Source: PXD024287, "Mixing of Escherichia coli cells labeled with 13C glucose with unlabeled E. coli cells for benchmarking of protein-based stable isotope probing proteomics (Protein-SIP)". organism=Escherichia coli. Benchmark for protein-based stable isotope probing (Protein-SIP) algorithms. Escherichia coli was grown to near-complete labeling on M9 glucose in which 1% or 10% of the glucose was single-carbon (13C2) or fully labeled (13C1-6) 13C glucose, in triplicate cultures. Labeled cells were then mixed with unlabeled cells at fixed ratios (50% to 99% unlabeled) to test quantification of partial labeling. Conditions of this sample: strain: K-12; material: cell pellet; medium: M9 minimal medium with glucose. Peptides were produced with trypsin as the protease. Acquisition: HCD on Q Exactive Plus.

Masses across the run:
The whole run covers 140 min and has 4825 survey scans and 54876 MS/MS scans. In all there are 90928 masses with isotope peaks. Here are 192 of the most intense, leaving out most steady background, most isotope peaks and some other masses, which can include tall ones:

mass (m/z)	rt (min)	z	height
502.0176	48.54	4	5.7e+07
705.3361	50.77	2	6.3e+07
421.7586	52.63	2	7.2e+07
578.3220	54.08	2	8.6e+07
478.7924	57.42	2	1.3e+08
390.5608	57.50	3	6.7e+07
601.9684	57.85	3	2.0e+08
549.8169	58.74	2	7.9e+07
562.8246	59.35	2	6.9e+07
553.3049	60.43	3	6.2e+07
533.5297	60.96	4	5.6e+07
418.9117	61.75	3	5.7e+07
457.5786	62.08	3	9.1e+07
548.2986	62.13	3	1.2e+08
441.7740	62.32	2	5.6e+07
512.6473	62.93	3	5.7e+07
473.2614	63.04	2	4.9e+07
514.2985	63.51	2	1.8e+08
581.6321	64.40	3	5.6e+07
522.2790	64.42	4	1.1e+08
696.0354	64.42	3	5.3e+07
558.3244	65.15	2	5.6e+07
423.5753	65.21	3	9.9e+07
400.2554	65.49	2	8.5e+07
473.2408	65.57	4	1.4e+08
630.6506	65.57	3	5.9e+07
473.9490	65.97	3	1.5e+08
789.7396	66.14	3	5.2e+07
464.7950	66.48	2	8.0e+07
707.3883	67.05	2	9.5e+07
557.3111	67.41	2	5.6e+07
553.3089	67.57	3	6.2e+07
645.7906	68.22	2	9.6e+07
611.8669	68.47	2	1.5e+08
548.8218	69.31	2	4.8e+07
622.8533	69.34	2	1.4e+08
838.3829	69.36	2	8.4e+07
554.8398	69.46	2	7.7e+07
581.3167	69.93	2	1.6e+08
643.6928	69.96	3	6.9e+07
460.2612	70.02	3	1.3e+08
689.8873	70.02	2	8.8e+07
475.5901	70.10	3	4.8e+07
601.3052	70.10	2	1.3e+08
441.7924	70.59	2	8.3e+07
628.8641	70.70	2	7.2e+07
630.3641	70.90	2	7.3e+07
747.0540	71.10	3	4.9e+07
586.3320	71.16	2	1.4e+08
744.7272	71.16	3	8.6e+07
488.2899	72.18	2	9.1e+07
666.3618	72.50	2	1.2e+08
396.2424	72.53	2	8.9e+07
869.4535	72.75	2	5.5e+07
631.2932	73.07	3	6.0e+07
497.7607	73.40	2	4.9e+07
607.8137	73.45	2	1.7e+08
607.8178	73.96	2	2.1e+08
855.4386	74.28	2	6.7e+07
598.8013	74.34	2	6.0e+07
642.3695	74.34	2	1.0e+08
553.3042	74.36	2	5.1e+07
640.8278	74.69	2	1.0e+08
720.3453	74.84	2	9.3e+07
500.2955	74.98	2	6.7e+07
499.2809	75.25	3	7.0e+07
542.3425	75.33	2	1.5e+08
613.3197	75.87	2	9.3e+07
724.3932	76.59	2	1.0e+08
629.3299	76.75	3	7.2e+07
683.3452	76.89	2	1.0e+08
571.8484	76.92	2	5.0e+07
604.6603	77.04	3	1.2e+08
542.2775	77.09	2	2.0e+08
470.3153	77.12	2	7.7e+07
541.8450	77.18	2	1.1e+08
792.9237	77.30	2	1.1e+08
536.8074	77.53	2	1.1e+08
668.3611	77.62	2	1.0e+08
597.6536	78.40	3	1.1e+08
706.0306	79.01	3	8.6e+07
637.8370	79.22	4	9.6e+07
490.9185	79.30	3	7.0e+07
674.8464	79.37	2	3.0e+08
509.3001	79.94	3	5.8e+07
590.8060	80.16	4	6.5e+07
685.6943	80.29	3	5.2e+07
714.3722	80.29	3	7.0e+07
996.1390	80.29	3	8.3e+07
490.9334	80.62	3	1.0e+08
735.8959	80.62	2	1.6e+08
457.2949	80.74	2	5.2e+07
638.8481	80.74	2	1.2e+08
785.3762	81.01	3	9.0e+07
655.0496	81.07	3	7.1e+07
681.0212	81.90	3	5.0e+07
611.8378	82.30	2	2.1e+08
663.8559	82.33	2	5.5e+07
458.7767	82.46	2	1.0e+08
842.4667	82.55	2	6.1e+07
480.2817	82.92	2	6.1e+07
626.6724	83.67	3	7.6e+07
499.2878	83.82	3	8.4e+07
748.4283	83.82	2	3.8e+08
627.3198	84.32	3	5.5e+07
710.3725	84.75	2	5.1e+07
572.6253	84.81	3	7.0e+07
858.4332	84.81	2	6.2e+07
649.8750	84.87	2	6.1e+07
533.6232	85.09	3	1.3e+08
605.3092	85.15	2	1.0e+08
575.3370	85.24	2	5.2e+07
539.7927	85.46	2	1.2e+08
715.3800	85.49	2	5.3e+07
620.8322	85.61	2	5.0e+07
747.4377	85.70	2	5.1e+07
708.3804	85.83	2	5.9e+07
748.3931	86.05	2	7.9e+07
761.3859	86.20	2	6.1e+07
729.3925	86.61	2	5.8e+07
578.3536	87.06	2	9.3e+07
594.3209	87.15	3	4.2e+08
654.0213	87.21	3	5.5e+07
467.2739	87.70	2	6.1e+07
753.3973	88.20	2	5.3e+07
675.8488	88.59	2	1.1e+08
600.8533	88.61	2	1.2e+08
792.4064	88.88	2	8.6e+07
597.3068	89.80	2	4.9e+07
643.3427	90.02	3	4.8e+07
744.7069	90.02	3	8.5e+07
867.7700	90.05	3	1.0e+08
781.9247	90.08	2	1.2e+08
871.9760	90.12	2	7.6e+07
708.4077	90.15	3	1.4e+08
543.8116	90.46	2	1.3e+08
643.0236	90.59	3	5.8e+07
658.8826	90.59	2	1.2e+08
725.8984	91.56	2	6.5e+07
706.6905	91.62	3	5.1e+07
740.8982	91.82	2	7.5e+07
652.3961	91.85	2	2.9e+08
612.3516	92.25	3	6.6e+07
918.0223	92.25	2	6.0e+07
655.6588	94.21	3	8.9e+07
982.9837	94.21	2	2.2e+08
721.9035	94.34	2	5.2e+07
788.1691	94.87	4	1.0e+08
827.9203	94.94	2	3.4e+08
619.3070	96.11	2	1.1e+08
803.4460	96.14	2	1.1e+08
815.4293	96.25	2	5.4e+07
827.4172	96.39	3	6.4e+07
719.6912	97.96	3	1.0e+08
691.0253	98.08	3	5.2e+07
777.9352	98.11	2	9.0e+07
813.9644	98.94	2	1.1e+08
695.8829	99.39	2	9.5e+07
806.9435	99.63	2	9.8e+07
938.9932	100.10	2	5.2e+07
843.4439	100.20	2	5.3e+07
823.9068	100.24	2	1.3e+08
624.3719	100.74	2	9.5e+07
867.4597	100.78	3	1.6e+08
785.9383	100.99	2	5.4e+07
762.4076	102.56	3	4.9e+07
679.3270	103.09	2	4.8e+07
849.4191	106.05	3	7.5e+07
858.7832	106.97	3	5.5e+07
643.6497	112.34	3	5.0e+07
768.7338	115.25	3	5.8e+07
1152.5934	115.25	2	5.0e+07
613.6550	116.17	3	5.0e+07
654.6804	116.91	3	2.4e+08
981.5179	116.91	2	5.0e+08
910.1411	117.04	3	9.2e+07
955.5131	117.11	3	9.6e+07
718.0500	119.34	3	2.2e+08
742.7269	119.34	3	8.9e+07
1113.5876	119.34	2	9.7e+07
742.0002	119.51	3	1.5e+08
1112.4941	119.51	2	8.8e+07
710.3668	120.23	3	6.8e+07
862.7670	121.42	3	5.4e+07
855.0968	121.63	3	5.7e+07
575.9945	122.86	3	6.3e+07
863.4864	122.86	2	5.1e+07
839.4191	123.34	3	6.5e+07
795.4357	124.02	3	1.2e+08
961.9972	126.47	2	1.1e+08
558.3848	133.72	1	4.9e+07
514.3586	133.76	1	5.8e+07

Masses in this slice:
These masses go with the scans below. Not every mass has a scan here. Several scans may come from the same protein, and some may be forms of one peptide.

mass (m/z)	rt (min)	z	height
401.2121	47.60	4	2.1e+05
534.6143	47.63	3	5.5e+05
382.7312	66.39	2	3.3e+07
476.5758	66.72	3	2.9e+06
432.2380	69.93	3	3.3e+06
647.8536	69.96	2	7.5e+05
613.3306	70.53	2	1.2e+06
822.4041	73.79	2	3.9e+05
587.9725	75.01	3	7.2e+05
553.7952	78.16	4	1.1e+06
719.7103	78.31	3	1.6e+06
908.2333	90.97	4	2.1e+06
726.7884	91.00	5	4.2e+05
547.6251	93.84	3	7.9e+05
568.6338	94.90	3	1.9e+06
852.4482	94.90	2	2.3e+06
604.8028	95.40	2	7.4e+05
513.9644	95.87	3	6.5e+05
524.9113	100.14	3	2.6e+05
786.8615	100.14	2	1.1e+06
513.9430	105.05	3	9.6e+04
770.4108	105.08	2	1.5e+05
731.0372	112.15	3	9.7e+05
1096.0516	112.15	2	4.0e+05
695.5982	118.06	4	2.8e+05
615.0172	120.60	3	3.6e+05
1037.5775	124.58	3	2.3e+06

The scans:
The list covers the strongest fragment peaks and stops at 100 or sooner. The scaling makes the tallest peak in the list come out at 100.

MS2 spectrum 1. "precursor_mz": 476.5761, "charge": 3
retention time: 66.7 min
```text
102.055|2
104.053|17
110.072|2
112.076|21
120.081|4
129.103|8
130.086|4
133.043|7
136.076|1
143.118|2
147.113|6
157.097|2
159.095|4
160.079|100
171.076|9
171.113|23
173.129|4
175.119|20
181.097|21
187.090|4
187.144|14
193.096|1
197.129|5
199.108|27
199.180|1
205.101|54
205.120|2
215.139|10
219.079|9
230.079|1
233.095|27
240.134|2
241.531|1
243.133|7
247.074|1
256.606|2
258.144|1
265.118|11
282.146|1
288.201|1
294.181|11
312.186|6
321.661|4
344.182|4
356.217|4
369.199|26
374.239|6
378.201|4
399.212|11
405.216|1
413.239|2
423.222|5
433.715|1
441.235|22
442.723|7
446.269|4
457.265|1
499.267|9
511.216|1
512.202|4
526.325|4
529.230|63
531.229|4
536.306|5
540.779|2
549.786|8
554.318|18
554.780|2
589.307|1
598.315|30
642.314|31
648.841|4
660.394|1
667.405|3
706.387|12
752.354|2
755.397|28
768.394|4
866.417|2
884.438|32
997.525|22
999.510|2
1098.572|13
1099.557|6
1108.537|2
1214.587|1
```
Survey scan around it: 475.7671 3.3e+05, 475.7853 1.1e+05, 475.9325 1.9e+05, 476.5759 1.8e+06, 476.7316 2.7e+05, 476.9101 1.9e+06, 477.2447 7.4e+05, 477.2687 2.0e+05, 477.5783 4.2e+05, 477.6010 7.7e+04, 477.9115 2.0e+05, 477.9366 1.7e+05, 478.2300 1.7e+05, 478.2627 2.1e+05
Match: MTPTIELIC(cam)GHR [0.99]
Identified fragments: immonium E 102.055; immonium M 104.053; immonium H 110.072; immonium C(cam) 133.043; internal-TP-28 171.113; y1 175.119; internal-TP-18 181.097; internal-TI-28 187.144; internal-TI-18 197.129; internal-TP 199.108; a2 205.101; internal-TI 215.139; b2 233.095; internal-IE 243.133; y4-17^2 256.606; y4^2 265.118; y5^2 321.661; internal-TIE 344.182; internal-IEL 356.217; y3 369.199; y6^2 378.201; y10^3 399.212; internal-TPTI 413.239; y7-18^2 433.715; internal-PTIE 441.235; y7^2 442.723; internal-TIEL 457.265; y8^2 499.267; y4-18 511.216; y4-17 512.202; y4 529.230; y9-18^2 540.779; y9^2 549.786; internal-PTIEL 554.318; y10-18^2 589.307; y10^2 598.315; y5 642.314; y11^2 648.841; internal-PTIELI 667.405; y6 755.397; b7-18 768.394; y7 884.438; y8 997.525; y9 1098.572

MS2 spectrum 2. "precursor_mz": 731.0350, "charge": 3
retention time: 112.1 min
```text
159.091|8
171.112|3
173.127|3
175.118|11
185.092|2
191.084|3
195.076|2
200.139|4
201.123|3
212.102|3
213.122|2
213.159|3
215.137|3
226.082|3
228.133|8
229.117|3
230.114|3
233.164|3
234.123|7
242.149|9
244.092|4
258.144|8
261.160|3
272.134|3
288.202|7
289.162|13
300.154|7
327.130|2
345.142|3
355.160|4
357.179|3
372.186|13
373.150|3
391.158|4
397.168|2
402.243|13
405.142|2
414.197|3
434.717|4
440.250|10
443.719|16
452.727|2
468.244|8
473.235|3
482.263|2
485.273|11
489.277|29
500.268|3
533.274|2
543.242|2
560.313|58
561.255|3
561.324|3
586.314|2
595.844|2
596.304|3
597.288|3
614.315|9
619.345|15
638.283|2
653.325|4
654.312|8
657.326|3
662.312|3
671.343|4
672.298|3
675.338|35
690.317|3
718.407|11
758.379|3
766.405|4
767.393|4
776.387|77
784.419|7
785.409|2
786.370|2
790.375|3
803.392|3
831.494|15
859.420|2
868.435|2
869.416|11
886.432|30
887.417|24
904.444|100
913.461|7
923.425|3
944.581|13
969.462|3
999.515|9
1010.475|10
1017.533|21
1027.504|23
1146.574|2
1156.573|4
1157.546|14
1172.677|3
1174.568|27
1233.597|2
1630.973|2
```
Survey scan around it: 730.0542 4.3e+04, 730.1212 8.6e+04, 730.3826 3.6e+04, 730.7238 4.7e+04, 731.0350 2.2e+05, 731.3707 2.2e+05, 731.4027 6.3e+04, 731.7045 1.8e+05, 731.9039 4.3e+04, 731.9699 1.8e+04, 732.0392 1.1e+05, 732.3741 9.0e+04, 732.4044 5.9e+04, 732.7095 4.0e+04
Match: SGLNLEGLENFIQTDASINR [0.99]
Identified fragments: internal-GL 171.112; internal-SI-28 173.127; y1 175.118; internal-LN-28 200.139; internal-SI 201.123; internal-QT-18 212.102; internal-EN-18 226.082; internal-LN 228.133; internal-QT 230.114; internal-FI-28 233.164; internal-IQ 242.149; internal-EN 244.092; b3 258.144; internal-FI 261.160; y2-17 272.134; y2 289.162; internal-LEG 300.154; internal-QTD-18 327.130; internal-QTD 345.142; b4-17 355.160; internal-NLE 357.179; b4 372.186; internal-ENF-18 373.150; internal-ENF 391.158; y3 402.243; internal-NLEG 414.197; y8-18^2 443.719; y8^2 452.727; b5-17 468.244; b5 485.273; y4 489.277; y9-18^2 500.268; y5 560.313; a6 586.314; b6-18 596.304; b6-17 597.288; b6 614.315; b7-18 653.325; b7-17 654.312; y6-18 657.326; b7 671.343; y6 675.338; y7-18 758.379; b8-18 766.405; b8-17 767.393; y7 776.387; b8 784.419; y8-18 886.432; y8-17 887.417; y8 904.444; b9 913.461; y9-18 999.515; b10-17 1010.475; y9 1017.533; b10 1027.504; y10-18 1146.574; b11-18 1156.573; b11-17 1157.546; b11 1174.568
Likely interfering peptide: MSADLLIVPFIDK, charge 2, m/z 731.40; its peaks: b4 405.142; y5 619.345; y6 718.407; y7 831.494; y8 944.581

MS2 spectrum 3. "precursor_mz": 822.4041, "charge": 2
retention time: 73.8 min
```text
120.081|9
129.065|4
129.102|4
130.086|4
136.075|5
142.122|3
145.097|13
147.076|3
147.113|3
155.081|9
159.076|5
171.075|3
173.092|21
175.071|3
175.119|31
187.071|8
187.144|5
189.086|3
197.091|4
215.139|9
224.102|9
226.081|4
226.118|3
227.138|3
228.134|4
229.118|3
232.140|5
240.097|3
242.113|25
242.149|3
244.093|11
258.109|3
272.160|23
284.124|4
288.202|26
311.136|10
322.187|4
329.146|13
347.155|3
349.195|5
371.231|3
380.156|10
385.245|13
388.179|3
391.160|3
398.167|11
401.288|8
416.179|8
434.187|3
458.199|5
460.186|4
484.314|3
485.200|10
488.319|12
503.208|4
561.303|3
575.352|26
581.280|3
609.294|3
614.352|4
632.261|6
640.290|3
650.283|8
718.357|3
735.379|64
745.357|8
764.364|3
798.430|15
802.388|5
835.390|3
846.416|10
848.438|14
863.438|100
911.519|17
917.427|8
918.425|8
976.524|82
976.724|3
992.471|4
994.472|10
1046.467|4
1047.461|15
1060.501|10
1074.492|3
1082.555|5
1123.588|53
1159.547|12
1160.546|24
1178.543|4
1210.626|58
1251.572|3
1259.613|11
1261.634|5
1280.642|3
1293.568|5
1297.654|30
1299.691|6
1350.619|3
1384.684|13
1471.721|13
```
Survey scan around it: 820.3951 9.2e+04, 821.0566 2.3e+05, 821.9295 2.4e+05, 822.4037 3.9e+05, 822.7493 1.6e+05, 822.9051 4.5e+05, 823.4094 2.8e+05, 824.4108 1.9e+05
Match: ATSSSSFLQC(cam)SSIIR [0.99]
Identified fragments: immonium F 120.081; a2 145.097; internal-SS-28 147.076; b2-18 155.081; internal-TS-18 171.075; b2 173.092; internal-SS 175.071; y1 175.119; internal-TS 189.086; b3-18 242.113; internal-LQ 242.149; y2 288.202; b4-18 329.146; b4 347.155; y3 401.288; b5-18 416.179; b5 434.187; y4 488.319; b6-18 503.208; y5 575.352; b7-18 650.283; y6-17 718.357; y6 735.379; y7-17 846.416; y7 863.438; y8 976.524; y9 1123.588; y10 1210.626; y11-17 1280.642; y11 1297.654; y12 1384.684; y13 1471.721
Likely interfering peptide: SALLVLEDGTQFHGR, charge 2, m/z 821.93; its peaks: b2 159.076; y2 232.140; b3 272.160; b4 385.245; b5 484.314; y8 917.427; y9 1046.467; y10 1159.547

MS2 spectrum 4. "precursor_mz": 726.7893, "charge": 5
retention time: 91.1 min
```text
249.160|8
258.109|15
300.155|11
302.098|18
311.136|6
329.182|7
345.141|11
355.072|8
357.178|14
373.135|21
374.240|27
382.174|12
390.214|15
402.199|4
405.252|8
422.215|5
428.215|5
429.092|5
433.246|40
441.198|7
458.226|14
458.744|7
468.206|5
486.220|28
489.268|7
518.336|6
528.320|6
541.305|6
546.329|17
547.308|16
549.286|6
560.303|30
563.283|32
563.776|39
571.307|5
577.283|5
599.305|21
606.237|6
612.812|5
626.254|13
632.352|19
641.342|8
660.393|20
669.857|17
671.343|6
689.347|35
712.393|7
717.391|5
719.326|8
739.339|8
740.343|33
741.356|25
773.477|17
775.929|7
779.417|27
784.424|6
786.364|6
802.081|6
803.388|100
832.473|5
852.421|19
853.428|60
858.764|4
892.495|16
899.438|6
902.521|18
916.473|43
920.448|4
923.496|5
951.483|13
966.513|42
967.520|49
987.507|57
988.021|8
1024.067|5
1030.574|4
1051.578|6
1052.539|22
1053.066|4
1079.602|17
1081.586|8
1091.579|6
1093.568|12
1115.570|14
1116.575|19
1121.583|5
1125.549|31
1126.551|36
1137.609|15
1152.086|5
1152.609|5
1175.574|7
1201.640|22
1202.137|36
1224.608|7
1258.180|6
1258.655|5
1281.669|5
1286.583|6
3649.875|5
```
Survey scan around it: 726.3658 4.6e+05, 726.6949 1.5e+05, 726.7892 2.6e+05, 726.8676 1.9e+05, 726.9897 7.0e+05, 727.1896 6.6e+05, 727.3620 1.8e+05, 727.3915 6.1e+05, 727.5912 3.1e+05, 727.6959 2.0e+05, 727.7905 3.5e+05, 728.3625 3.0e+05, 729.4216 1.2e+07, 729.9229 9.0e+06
Match: VAGEALSRPVVSDGLVLIHTSN(deam)GQLQALNEADGAVK [0.95]
Identified fragments: internal-AGE 258.109; a4 329.182; b4 357.178; internal-EADG 373.135; y4 374.240; y8^2 402.199; b5 428.215; y9^2 458.744; y5 489.268; b6 541.305; y11-18^2 549.286; y6 560.303; b13^2 641.342; b14^2 669.857; y7-18 671.343; y7 689.347; b15-18^2 717.391; b16^2 775.929; b8 784.424; y8-17 786.364; y8 803.388; b17^2 832.473; y9-17 899.438; y9 916.473; y10 987.507; b21^2 1051.578; y11 1115.570; y11 13C 1116.575; b23^2 1137.609; b24^2 1201.640; b24^2 13C 1202.137; b25^2 1258.180; b13 1281.669

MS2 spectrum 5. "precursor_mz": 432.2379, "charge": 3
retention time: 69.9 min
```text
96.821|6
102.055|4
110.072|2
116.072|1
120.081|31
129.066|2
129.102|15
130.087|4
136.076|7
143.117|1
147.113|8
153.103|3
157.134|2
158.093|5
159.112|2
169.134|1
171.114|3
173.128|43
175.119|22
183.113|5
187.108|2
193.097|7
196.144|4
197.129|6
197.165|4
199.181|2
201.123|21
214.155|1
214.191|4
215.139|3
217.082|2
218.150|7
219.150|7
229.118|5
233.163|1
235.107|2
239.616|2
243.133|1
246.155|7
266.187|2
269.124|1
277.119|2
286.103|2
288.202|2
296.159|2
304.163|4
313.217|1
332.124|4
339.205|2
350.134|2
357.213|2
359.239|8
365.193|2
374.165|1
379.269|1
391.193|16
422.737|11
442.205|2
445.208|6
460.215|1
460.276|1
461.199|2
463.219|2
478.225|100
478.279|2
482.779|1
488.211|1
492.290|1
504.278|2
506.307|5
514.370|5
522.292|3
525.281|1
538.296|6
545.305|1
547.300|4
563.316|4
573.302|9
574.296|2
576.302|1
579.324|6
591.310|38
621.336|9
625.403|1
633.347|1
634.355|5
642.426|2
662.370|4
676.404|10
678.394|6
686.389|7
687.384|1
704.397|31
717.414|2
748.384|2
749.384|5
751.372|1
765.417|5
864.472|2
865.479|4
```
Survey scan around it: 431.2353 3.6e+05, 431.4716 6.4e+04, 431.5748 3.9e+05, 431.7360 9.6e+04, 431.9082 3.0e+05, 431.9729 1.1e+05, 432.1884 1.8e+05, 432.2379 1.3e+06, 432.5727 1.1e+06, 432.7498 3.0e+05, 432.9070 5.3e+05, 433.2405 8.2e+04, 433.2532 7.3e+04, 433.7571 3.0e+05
Match: KIDFSLISSER [0.99]
Identified fragments: immonium E 102.055; immonium F 120.081; y1-17 158.093; internal-SL-28 173.128; y1 175.119; internal-SL-18 183.113; internal-SL 201.123; a2 214.191; internal-SE 217.082; internal-ID 229.118; internal-FS 235.107; y4^2 239.616; b5^2 296.159; y2 304.163; internal-DFS-18 332.124; b3-18 339.205; internal-DFS 350.134; b3 357.213; y3-17 374.165; y3 391.193; y4-18 460.215; y4-17 461.199; internal-IDFS 463.219; y4 478.225; b4 504.278; a5 563.316; b5-18 573.302; b5 591.310; a6 676.404; b6-18 686.389; b6 704.397

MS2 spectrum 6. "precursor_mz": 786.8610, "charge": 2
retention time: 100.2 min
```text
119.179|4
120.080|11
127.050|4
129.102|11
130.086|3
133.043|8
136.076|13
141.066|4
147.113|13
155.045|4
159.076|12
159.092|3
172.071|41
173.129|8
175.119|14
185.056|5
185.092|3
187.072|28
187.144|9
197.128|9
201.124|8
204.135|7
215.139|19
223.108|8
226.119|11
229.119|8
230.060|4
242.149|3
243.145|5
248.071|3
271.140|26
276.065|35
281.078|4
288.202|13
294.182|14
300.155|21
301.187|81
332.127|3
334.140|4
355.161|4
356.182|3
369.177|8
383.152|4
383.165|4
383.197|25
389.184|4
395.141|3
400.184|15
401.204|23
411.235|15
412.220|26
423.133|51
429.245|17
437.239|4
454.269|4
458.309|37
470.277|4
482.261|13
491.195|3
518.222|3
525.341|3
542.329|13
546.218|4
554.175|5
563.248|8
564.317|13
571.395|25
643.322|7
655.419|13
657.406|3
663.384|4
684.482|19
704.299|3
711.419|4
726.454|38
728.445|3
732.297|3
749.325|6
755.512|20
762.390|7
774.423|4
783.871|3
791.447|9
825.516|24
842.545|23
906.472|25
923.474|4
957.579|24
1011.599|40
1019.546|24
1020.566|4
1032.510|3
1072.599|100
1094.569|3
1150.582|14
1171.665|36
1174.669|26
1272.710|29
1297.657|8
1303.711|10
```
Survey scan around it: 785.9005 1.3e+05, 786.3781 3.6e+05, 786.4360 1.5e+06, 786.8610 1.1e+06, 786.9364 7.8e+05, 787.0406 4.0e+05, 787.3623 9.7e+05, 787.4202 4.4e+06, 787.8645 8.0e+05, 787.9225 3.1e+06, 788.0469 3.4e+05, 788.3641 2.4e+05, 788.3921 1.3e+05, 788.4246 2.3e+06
Match: C(cam)DFMLDQVGNVFK [0.99]
Identified fragments: immonium F 120.080; y1-18 129.102; y1-17 130.086; a1 133.043; y1 147.113; a2 248.071; b2 276.065; y2 294.182; a3 395.141; b3 423.133; b4 554.175; y5 564.317; y6 663.384; y7-17 774.423; y7 791.447; y8 906.472; y9 1019.546; y10 1150.582; y11 1297.657
Likely interfering peptide: GNVEYWVALIQPGK, charge 2, m/z 787.42; its peaks: b2 172.071; y2 204.135; b3 271.140; y3 301.187; b4 400.184; y4 429.245; y5 542.329; b5 563.248; y6 655.419; y7 726.454; b6 749.325; y8 825.516; y9 1011.599; b9 1032.510; y10 1174.669; y11 1303.711

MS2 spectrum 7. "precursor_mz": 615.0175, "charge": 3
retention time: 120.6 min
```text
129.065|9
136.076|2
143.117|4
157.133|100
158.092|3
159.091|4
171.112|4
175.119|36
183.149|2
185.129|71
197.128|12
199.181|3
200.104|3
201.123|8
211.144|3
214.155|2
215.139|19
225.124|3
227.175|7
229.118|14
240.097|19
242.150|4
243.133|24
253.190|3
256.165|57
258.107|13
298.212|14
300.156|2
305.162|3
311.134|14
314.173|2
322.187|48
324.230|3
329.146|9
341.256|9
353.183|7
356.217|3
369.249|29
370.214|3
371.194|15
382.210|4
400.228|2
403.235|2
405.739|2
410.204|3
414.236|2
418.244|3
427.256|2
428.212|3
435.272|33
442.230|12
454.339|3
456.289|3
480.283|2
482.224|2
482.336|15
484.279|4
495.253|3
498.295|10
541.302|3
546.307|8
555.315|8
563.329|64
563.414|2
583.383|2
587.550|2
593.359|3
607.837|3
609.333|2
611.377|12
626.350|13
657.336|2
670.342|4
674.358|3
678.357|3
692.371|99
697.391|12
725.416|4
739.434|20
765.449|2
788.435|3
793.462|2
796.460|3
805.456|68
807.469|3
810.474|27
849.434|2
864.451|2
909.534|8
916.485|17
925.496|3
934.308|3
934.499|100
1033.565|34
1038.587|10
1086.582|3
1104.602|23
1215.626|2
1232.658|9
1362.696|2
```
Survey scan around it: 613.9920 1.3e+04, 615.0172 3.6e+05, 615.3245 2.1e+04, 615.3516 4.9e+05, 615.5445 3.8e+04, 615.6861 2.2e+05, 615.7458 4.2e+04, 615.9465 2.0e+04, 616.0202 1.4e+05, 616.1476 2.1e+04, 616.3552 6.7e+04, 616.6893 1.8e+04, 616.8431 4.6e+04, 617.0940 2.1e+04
Match: ALALLEQAVEIEQLFR [0.99]
Identified fragments: internal-AV-28 143.117; a2 157.133; y1-17 158.092; internal-AV 171.112; y1 175.119; b2 185.129; internal-LL-28 199.181; internal-QA 200.104; internal-VE-28 201.123; internal-QL-28 214.155; internal-LE-28 215.139; internal-LE-18 225.124; internal-LL 227.175; internal-VE 229.118; internal-EQ-18 240.097; internal-QL 242.150; internal-LE 243.133; b3 256.165; internal-EQ 258.107; internal-LAL 298.212; internal-AVE 300.156; y2-17 305.162; internal-EQA-18 311.134; y2 322.187; internal-EQA 329.146; a4 341.256; internal-LEQ-18 353.183; internal-LLE 356.217; b4 369.249; internal-LEQ 371.194; y6^2 403.235; y3-17 418.244; internal-ALLE 427.256; internal-EQAV 428.212; y3 435.272; internal-LEQA 442.230; a5 454.339; b5 482.336; internal-LLEQ 484.279; y4-17 546.307; y4 563.329; a6 583.383; b6-18 593.359; b6 611.377; y5-18 674.358; y5 692.371; b7 739.434; y6-17 788.435; y6 805.456; b8 810.474; b9 909.534; y7-18 916.485; y7 934.499; y8 1033.565; b10 1038.587; y9 1104.602; y10-17 1215.626; y10 1232.658

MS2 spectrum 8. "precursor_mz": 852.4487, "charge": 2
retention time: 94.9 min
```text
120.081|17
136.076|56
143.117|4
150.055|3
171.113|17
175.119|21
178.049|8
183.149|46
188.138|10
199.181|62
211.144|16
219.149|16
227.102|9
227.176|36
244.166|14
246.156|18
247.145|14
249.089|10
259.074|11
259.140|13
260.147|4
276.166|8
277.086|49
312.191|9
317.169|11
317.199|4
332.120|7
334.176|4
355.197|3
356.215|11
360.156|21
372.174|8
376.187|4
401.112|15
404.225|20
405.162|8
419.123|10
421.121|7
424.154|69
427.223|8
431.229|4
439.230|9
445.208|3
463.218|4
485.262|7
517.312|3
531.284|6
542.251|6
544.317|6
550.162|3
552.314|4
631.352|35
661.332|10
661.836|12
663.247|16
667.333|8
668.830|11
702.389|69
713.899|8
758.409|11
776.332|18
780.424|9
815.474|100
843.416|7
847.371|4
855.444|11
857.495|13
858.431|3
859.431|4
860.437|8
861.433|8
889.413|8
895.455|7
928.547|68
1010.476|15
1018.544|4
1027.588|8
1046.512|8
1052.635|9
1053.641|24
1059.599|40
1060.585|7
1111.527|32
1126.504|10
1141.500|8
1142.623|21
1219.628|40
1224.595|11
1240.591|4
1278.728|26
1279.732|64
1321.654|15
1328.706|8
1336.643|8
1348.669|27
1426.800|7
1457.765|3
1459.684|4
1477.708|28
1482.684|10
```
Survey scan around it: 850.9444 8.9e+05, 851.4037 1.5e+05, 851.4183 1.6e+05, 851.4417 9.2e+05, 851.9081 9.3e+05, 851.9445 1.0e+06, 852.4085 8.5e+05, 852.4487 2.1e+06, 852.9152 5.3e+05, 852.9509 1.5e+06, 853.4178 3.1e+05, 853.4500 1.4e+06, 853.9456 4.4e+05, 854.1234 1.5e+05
Match: LIEEC(cam)MILANISAAR [0.99]
Identified fragments: y1 175.119; a2 199.181; b2 227.176; y2 246.156; b3 356.215; internal-IEE 372.174; internal-EEC(cam)-18 401.112; y4 404.225; internal-C(cam)MI 405.162; internal-EEC(cam) 419.123; internal-EC(cam)M 421.121; b4 485.262; y5 517.312; internal-EEC(cam)M 550.162; y6 631.352; y7 702.389; b6 776.332; y8 815.474; b7 889.413; y9 928.547; y10 1059.599; y11 1219.628; y12 1348.669; y13 1477.708
Likely interfering peptide: FVESVDVAVNLGIDAR, charge 2, m/z 852.45; its peaks: b2 247.145; b3 376.187; b4 463.218; y10 1027.588; y11 1142.623; y14 1457.765

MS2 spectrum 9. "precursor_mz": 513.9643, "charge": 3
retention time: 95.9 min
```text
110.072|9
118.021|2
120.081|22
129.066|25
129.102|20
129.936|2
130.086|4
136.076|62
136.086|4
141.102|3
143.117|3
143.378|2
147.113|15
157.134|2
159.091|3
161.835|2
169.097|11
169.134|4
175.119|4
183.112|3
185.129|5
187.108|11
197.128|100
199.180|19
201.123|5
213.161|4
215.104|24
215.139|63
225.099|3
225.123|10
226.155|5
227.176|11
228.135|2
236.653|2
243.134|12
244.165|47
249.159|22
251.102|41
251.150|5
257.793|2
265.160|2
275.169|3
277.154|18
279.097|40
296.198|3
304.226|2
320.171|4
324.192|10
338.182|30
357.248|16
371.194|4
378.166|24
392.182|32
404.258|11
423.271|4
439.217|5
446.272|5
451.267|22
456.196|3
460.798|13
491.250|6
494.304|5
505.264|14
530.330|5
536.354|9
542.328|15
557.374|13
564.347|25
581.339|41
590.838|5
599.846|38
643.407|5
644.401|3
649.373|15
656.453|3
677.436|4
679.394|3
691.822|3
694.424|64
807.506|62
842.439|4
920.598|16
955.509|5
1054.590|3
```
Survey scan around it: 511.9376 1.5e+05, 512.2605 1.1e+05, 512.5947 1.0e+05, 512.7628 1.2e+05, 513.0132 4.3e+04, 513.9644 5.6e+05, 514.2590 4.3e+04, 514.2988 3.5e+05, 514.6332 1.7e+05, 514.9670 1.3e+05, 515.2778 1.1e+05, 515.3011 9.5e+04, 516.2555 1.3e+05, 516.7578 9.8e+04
Match: EIVDYLLLSHLPK [0.99]
Identified fragments: immonium H 110.072; y1-18 129.102; y1-17 130.086; immonium Y 136.076; y1 147.113; internal-LS-18 183.112; internal-VD-28 187.108; internal-LL-28 199.180; internal-LS 201.123; internal-IV 213.161; internal-VD 215.104; a2 215.139; internal-SH 225.099; b2-18 225.123; y2-18 226.155; internal-LL 227.176; b2 243.134; y2 244.165; internal-YL-28 249.159; internal-DY-28 251.102; internal-HL 251.150; internal-YL 277.154; internal-DY 279.097; internal-LSH-18 320.171; b3-18 324.192; internal-LSH 338.182; y3 357.248; internal-VDY 378.166; internal-DYL 392.182; y7^2 404.258; b4-18 439.217; internal-LLSH 451.267; y8^2 460.798; internal-IVDY 491.250; y4 494.304; internal-DYLL 505.264; y9^2 542.328; y5 581.339; y10-18^2 590.838; y10^2 599.846; y11^2 649.373; y6 694.424; y7 807.506; y8 920.598

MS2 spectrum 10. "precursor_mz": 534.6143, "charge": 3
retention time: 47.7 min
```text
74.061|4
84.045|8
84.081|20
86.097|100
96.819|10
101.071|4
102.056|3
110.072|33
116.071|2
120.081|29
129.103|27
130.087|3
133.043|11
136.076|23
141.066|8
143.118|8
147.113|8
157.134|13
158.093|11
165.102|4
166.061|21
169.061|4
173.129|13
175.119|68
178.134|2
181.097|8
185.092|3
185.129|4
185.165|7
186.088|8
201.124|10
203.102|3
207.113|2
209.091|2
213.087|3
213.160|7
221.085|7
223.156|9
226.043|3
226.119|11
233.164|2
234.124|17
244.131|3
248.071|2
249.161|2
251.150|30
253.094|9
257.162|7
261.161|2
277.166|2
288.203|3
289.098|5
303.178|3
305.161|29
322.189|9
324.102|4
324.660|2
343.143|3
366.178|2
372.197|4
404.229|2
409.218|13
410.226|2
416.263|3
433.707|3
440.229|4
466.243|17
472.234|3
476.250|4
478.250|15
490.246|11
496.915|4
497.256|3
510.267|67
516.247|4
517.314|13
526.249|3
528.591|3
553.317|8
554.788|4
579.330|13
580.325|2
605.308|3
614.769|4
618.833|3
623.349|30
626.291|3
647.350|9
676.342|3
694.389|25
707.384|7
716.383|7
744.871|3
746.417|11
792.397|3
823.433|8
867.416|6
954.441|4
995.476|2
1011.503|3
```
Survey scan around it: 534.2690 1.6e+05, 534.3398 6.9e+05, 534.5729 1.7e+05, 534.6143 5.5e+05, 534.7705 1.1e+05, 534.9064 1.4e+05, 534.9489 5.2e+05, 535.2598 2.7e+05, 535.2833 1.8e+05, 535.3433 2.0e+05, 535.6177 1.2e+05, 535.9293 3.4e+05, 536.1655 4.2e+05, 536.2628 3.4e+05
Match: IHDKPSTEAITSFR [0.99]
Identified fragments: immonium T 74.061; immonium E-18 84.045; immonium K-17 84.081; immonium L/I 86.097; immonium E 102.056; immonium H 110.072; immonium F 120.081; internal-AI-28 157.134; y1-17 158.093; y1 175.119; internal-PS 185.092; internal-AI 185.129; a2 223.156; internal-DK 244.131; b2 251.150; internal-HD 253.094; y5-18^2 303.178; y2-17 305.161; y2 322.189; b3 366.178; y3 409.218; b9^2 490.246; y9-18^2 497.256; y4 510.267; y10^2 554.788; y11^2 618.833; y5 623.349; y12^2 676.342; y6 694.389; y13^2 744.871; y7 823.433; y9 1011.503

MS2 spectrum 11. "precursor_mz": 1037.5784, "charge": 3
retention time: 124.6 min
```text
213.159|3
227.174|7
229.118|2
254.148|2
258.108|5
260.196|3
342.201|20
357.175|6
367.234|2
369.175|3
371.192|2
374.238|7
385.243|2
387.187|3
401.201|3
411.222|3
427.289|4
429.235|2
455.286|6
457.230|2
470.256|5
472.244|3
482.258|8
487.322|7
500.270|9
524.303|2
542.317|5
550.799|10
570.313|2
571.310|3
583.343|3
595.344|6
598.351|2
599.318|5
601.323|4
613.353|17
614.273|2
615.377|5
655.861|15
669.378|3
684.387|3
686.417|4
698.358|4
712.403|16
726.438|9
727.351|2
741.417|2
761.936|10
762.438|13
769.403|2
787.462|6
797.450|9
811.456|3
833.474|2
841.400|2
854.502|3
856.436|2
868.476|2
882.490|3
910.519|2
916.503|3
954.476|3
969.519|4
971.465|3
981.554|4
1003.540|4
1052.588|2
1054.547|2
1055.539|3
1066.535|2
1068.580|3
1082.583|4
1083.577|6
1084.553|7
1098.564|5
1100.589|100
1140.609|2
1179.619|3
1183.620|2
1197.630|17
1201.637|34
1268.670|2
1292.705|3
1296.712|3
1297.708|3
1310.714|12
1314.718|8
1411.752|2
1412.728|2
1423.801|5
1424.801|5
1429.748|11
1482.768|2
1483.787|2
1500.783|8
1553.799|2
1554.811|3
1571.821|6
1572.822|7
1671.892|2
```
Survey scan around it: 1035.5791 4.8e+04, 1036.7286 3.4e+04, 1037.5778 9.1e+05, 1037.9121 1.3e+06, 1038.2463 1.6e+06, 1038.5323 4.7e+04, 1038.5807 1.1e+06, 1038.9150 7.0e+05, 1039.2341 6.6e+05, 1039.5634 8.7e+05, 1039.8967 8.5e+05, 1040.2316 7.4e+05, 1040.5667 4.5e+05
Match: no reliable match

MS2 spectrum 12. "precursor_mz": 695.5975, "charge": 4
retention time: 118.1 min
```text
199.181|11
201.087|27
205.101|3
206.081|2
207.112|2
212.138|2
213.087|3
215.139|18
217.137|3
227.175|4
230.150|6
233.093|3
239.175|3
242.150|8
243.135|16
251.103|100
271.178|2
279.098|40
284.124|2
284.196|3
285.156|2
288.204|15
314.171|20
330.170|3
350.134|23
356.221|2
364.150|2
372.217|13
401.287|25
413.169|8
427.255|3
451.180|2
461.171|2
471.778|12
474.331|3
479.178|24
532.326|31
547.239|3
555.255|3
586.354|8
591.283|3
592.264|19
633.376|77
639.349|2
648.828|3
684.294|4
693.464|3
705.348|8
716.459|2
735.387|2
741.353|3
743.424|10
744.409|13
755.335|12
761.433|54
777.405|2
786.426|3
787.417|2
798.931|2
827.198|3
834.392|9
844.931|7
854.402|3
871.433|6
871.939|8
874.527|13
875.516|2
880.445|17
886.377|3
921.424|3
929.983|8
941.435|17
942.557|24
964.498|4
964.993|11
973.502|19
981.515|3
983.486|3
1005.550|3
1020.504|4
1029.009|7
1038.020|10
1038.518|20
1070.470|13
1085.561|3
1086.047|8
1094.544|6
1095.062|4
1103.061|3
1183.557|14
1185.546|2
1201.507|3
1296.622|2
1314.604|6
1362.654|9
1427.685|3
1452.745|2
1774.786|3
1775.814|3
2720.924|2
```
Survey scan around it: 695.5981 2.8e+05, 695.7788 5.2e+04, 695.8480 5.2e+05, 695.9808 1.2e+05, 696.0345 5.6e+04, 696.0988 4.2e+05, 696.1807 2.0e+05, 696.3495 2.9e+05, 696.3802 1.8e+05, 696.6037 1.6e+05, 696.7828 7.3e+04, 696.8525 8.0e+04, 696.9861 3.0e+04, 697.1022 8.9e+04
Match: DYAELLESVADRPDAEMLQTMLLR [0.99]
Identified fragments: internal-LL-28 199.181; internal-AE 201.087; internal-PD 213.087; internal-EL-28 215.139; internal-LL 227.175; internal-LQ 242.150; internal-EL 243.135; a2 251.103; y2-17 271.178; b2 279.098; internal-PDA 284.124; y2 288.204; internal-AEL 314.171; b3 350.134; internal-ELL 356.221; internal-YAE 364.150; y6-18^2 372.217; y3 401.287; internal-PDAE 413.169; internal-AELL 427.255; a4 451.180; b4-18 461.171; b4 479.178; y4 532.326; b5 592.264; y5 633.376; b6 705.348; y6-18 743.424; y6-17 744.409; y6 761.433; y13^2 787.417; b7 834.392; y14^2 844.931; y15-18^2 871.433; y15-17^2 871.939; y7 874.527; y15^2 880.445; b8 921.424; y16^2 929.983; y17-18^2 964.498; y17-17^2 964.993; y17^2 973.502; y8 1005.550; b9 1020.504; y18-18^2 1029.009; y18^2 1038.020; y18^2 13C 1038.518; y19-18^2 1085.561; y19-17^2 1086.047; y19^2 1094.544; b12 1362.654
Likely interfering peptide: VAIANVLKEEGFIEDFKVEGDTKPELELTLK, charge 5, m/z 695.78; its peaks: b3 284.196; y4 474.331; y6 716.459; y8 942.557

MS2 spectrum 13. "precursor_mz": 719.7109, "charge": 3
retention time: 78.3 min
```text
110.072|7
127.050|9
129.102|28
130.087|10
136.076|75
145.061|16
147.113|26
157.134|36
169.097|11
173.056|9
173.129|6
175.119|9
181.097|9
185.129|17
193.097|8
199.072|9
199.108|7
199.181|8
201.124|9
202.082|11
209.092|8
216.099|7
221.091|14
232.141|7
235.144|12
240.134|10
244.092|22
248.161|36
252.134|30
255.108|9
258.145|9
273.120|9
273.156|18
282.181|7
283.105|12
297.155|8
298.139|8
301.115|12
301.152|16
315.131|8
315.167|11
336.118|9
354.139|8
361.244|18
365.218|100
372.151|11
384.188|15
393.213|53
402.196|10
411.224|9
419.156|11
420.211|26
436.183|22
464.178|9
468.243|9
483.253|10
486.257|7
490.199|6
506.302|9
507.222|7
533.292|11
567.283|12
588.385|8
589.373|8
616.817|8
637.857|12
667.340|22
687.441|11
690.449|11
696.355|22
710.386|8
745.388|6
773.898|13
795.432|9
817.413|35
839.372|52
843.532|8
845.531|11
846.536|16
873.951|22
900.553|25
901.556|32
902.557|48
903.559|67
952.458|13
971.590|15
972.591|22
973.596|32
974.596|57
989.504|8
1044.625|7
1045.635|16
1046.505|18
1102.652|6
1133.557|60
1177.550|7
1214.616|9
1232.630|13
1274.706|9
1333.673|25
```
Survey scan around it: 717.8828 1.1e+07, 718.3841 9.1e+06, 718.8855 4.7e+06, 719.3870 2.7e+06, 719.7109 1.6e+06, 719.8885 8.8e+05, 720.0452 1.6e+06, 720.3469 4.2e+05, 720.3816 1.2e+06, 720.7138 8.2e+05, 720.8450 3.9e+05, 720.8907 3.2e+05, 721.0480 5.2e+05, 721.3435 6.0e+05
Match: EPALLSGGVTVSGGHVYIGSEK [0.99]
Identified fragments: immonium H 110.072; y1-18 129.102; y1-17 130.087; immonium Y 136.076; y1 147.113; a2 199.108; internal-SGG 202.082; b2-18 209.092; y2-18 258.145; internal-PAL 282.181; b3 298.139; internal-SGGV 301.152; internal-LSGG 315.167; b4-18 393.213; y4-18 402.196; b4 411.224; y4 420.211; y9-18^2 486.257; b5-18 506.302; y5 533.292; y11^2 567.283; y12^2 616.817; y13^2 667.340; y6 696.355; y15^2 745.388; y16^2 773.898; y7 795.432; y17^2 817.413; y18^2 873.951; y9 989.504; y11 1133.557; y12-18 1214.616; y12 1232.630; y13 1333.673

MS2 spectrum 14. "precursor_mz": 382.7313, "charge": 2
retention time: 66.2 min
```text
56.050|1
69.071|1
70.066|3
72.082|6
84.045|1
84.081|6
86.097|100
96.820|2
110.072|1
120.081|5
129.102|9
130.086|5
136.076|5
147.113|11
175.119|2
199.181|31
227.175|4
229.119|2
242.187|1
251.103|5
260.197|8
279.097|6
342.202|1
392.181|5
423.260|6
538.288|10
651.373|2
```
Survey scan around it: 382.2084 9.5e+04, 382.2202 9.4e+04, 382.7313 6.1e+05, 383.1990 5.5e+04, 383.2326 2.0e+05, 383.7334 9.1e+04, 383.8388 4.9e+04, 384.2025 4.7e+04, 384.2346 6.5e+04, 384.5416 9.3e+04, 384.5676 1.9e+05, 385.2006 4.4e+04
Match: no reliable match

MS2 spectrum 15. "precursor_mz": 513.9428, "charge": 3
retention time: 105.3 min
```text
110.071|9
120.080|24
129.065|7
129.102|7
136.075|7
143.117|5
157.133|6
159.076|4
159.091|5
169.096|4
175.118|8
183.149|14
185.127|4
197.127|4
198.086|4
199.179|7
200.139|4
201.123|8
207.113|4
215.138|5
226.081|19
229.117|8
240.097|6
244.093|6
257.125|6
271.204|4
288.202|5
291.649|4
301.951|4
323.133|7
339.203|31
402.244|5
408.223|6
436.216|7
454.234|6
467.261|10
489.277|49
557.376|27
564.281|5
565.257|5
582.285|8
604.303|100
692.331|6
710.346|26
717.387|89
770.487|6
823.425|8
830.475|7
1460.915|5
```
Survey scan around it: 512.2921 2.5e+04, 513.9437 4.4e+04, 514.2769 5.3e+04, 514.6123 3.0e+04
Match: ENPLQQLLDSNLR [0.99]
Identified fragments: y1 175.118; internal-LD-28 201.123; b2-18 226.081; internal-LD 229.117; b2 244.093; internal-QQ 257.125; y2 288.202; b3-18 323.133; internal-PLQ 339.203; y3 402.244; b4-18 436.216; b4 454.234; internal-PLQQ 467.261; y4 489.277; b5-18 564.281; b5-17 565.257; b5 582.285; y5 604.303; b6-18 692.331; b6 710.346; y6 717.387; b7 823.425; y7 830.475

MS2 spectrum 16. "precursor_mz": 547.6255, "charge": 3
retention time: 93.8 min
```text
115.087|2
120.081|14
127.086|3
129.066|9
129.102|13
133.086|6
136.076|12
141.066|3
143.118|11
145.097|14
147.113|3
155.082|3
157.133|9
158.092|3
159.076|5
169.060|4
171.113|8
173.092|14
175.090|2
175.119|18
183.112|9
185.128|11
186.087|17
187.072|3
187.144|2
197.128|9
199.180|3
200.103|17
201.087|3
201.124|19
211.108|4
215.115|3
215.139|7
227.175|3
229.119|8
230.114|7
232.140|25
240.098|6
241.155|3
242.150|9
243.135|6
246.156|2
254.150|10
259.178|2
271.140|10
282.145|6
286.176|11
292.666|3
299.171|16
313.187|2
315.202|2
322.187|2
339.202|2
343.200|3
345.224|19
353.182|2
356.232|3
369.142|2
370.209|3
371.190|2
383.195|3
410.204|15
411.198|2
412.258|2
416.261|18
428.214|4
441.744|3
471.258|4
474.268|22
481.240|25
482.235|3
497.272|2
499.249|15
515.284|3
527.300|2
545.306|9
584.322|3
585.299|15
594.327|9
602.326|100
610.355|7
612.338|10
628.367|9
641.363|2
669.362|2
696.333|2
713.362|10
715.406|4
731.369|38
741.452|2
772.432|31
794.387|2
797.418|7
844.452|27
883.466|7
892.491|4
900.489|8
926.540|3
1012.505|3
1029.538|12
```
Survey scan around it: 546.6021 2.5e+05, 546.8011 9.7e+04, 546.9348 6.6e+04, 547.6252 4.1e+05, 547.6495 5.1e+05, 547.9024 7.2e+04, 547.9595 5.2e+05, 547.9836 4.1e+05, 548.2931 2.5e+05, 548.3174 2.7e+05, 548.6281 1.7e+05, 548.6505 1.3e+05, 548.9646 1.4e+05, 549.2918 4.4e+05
Match: EVAQAIGQLEQELGR [0.99]
Identified fragments: internal-VA-28 143.118; internal-AI-28 157.133; y1-17 158.092; internal-VA 171.113; y1 175.119; internal-AI 185.128; internal-GQ 186.087; internal-AQ 200.103; a2 201.124; b2-18 211.108; y2-17 215.115; internal-LE-28 215.139; b2 229.119; y2 232.140; internal-QL 242.150; internal-LE 243.135; internal-AQA 271.140; b3-18 282.145; internal-VAQ 299.171; internal-QAI 313.187; y3 345.224; internal-QLE-18 353.182; internal-VAQA 370.209; internal-QLE 371.190; b4-18 410.204; internal-IGQL 412.258; b4 428.214; a5 471.258; y4 474.268; b5-18 481.240; b5 499.249; y5-18 584.322; y5-17 585.299; b6-18 594.327; y5 602.326; b6 612.338; a7 641.363; b7 669.362; y6-18 713.362; y6 731.369; b8 797.418; y7 844.452; b9-18 892.491; y9-17 1012.505; y9 1029.538

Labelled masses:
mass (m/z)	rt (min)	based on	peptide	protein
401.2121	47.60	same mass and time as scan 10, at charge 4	IHDKPSTEAITSFR	rnr
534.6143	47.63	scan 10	IHDKPSTEAITSFR	rnr
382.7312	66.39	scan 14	unknown	-
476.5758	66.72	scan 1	MTPTIELIC(cam)GHR	nfsA
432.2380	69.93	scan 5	KIDFSLISSER	rnr
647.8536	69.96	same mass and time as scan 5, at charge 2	KIDFSLISSER	rnr
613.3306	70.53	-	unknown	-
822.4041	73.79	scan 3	ATSSSSFLQC(cam)SSIIR	nfsA
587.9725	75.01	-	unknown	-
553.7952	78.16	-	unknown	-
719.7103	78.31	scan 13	EPALLSGGVTVSGGHVYIGSEK	bamB
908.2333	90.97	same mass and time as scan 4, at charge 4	VAGEALSRPVVSDGLVLIHTSN(deam)GQLQALNEADGAVK	bamB
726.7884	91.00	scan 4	VAGEALSRPVVSDGLVLIHTSN(deam)GQLQALNEADGAVK	bamB
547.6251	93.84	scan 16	EVAQAIGQLEQELGR	fliA
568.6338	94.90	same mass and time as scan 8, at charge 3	LIEEC(cam)MILANISAAR	rnr
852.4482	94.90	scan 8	LIEEC(cam)MILANISAAR	rnr
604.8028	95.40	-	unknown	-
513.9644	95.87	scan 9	EIVDYLLLSHLPK	yeiE
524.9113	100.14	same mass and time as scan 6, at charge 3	C(cam)DFMLDQVGNVFK	rnr
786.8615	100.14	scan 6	C(cam)DFMLDQVGNVFK	rnr
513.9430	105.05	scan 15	ENPLQQLLDSNLR	fliA
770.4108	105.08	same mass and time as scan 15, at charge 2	ENPLQQLLDSNLR	fliA
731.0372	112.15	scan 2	SGLNLEGLENFIQTDASINR	degQ
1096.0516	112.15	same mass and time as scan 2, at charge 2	SGLNLEGLENFIQTDASINR	degQ
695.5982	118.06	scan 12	DYAELLESVADRPDAEMLQTMLLR	rnr
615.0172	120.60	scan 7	ALALLEQAVEIEQLFR	yeiE
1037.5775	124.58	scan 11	unknown	-

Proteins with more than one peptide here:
- Scans 1 and 3: 2 peptides of Oxygen-insensitive NADPH nitroreductase (nfsA, P17117). These scans cover residues 1-12 and 36-50 of its 240 residues.
- Scans 4 and 13: 2 peptides of Outer membrane protein assembly factor BamB (bamB, P77774). These scans cover residues 107-128 and 147-182 of its 392 residues.
- Scans 5, 6, 8, 10 and 12: 5 peptides of Ribonuclease R (rnr, P21499). These scans cover residues 458-472, 485-498, 518-541, 636-648 and 719-729 of its 813 residues.
- Scans 7 and 9: 2 peptides of Uncharacterized HTH-type transcriptional regulator YeiE (yeiE, P0ACR6). These scans cover residues 70-85 and 199-211 of its 293 residues.
- Scans 15 and 16: 2 peptides of RNA polymerase sigma factor FliA (fliA, P0AEM8). These scans cover residues 99-113 and 167-179 of its 239 residues.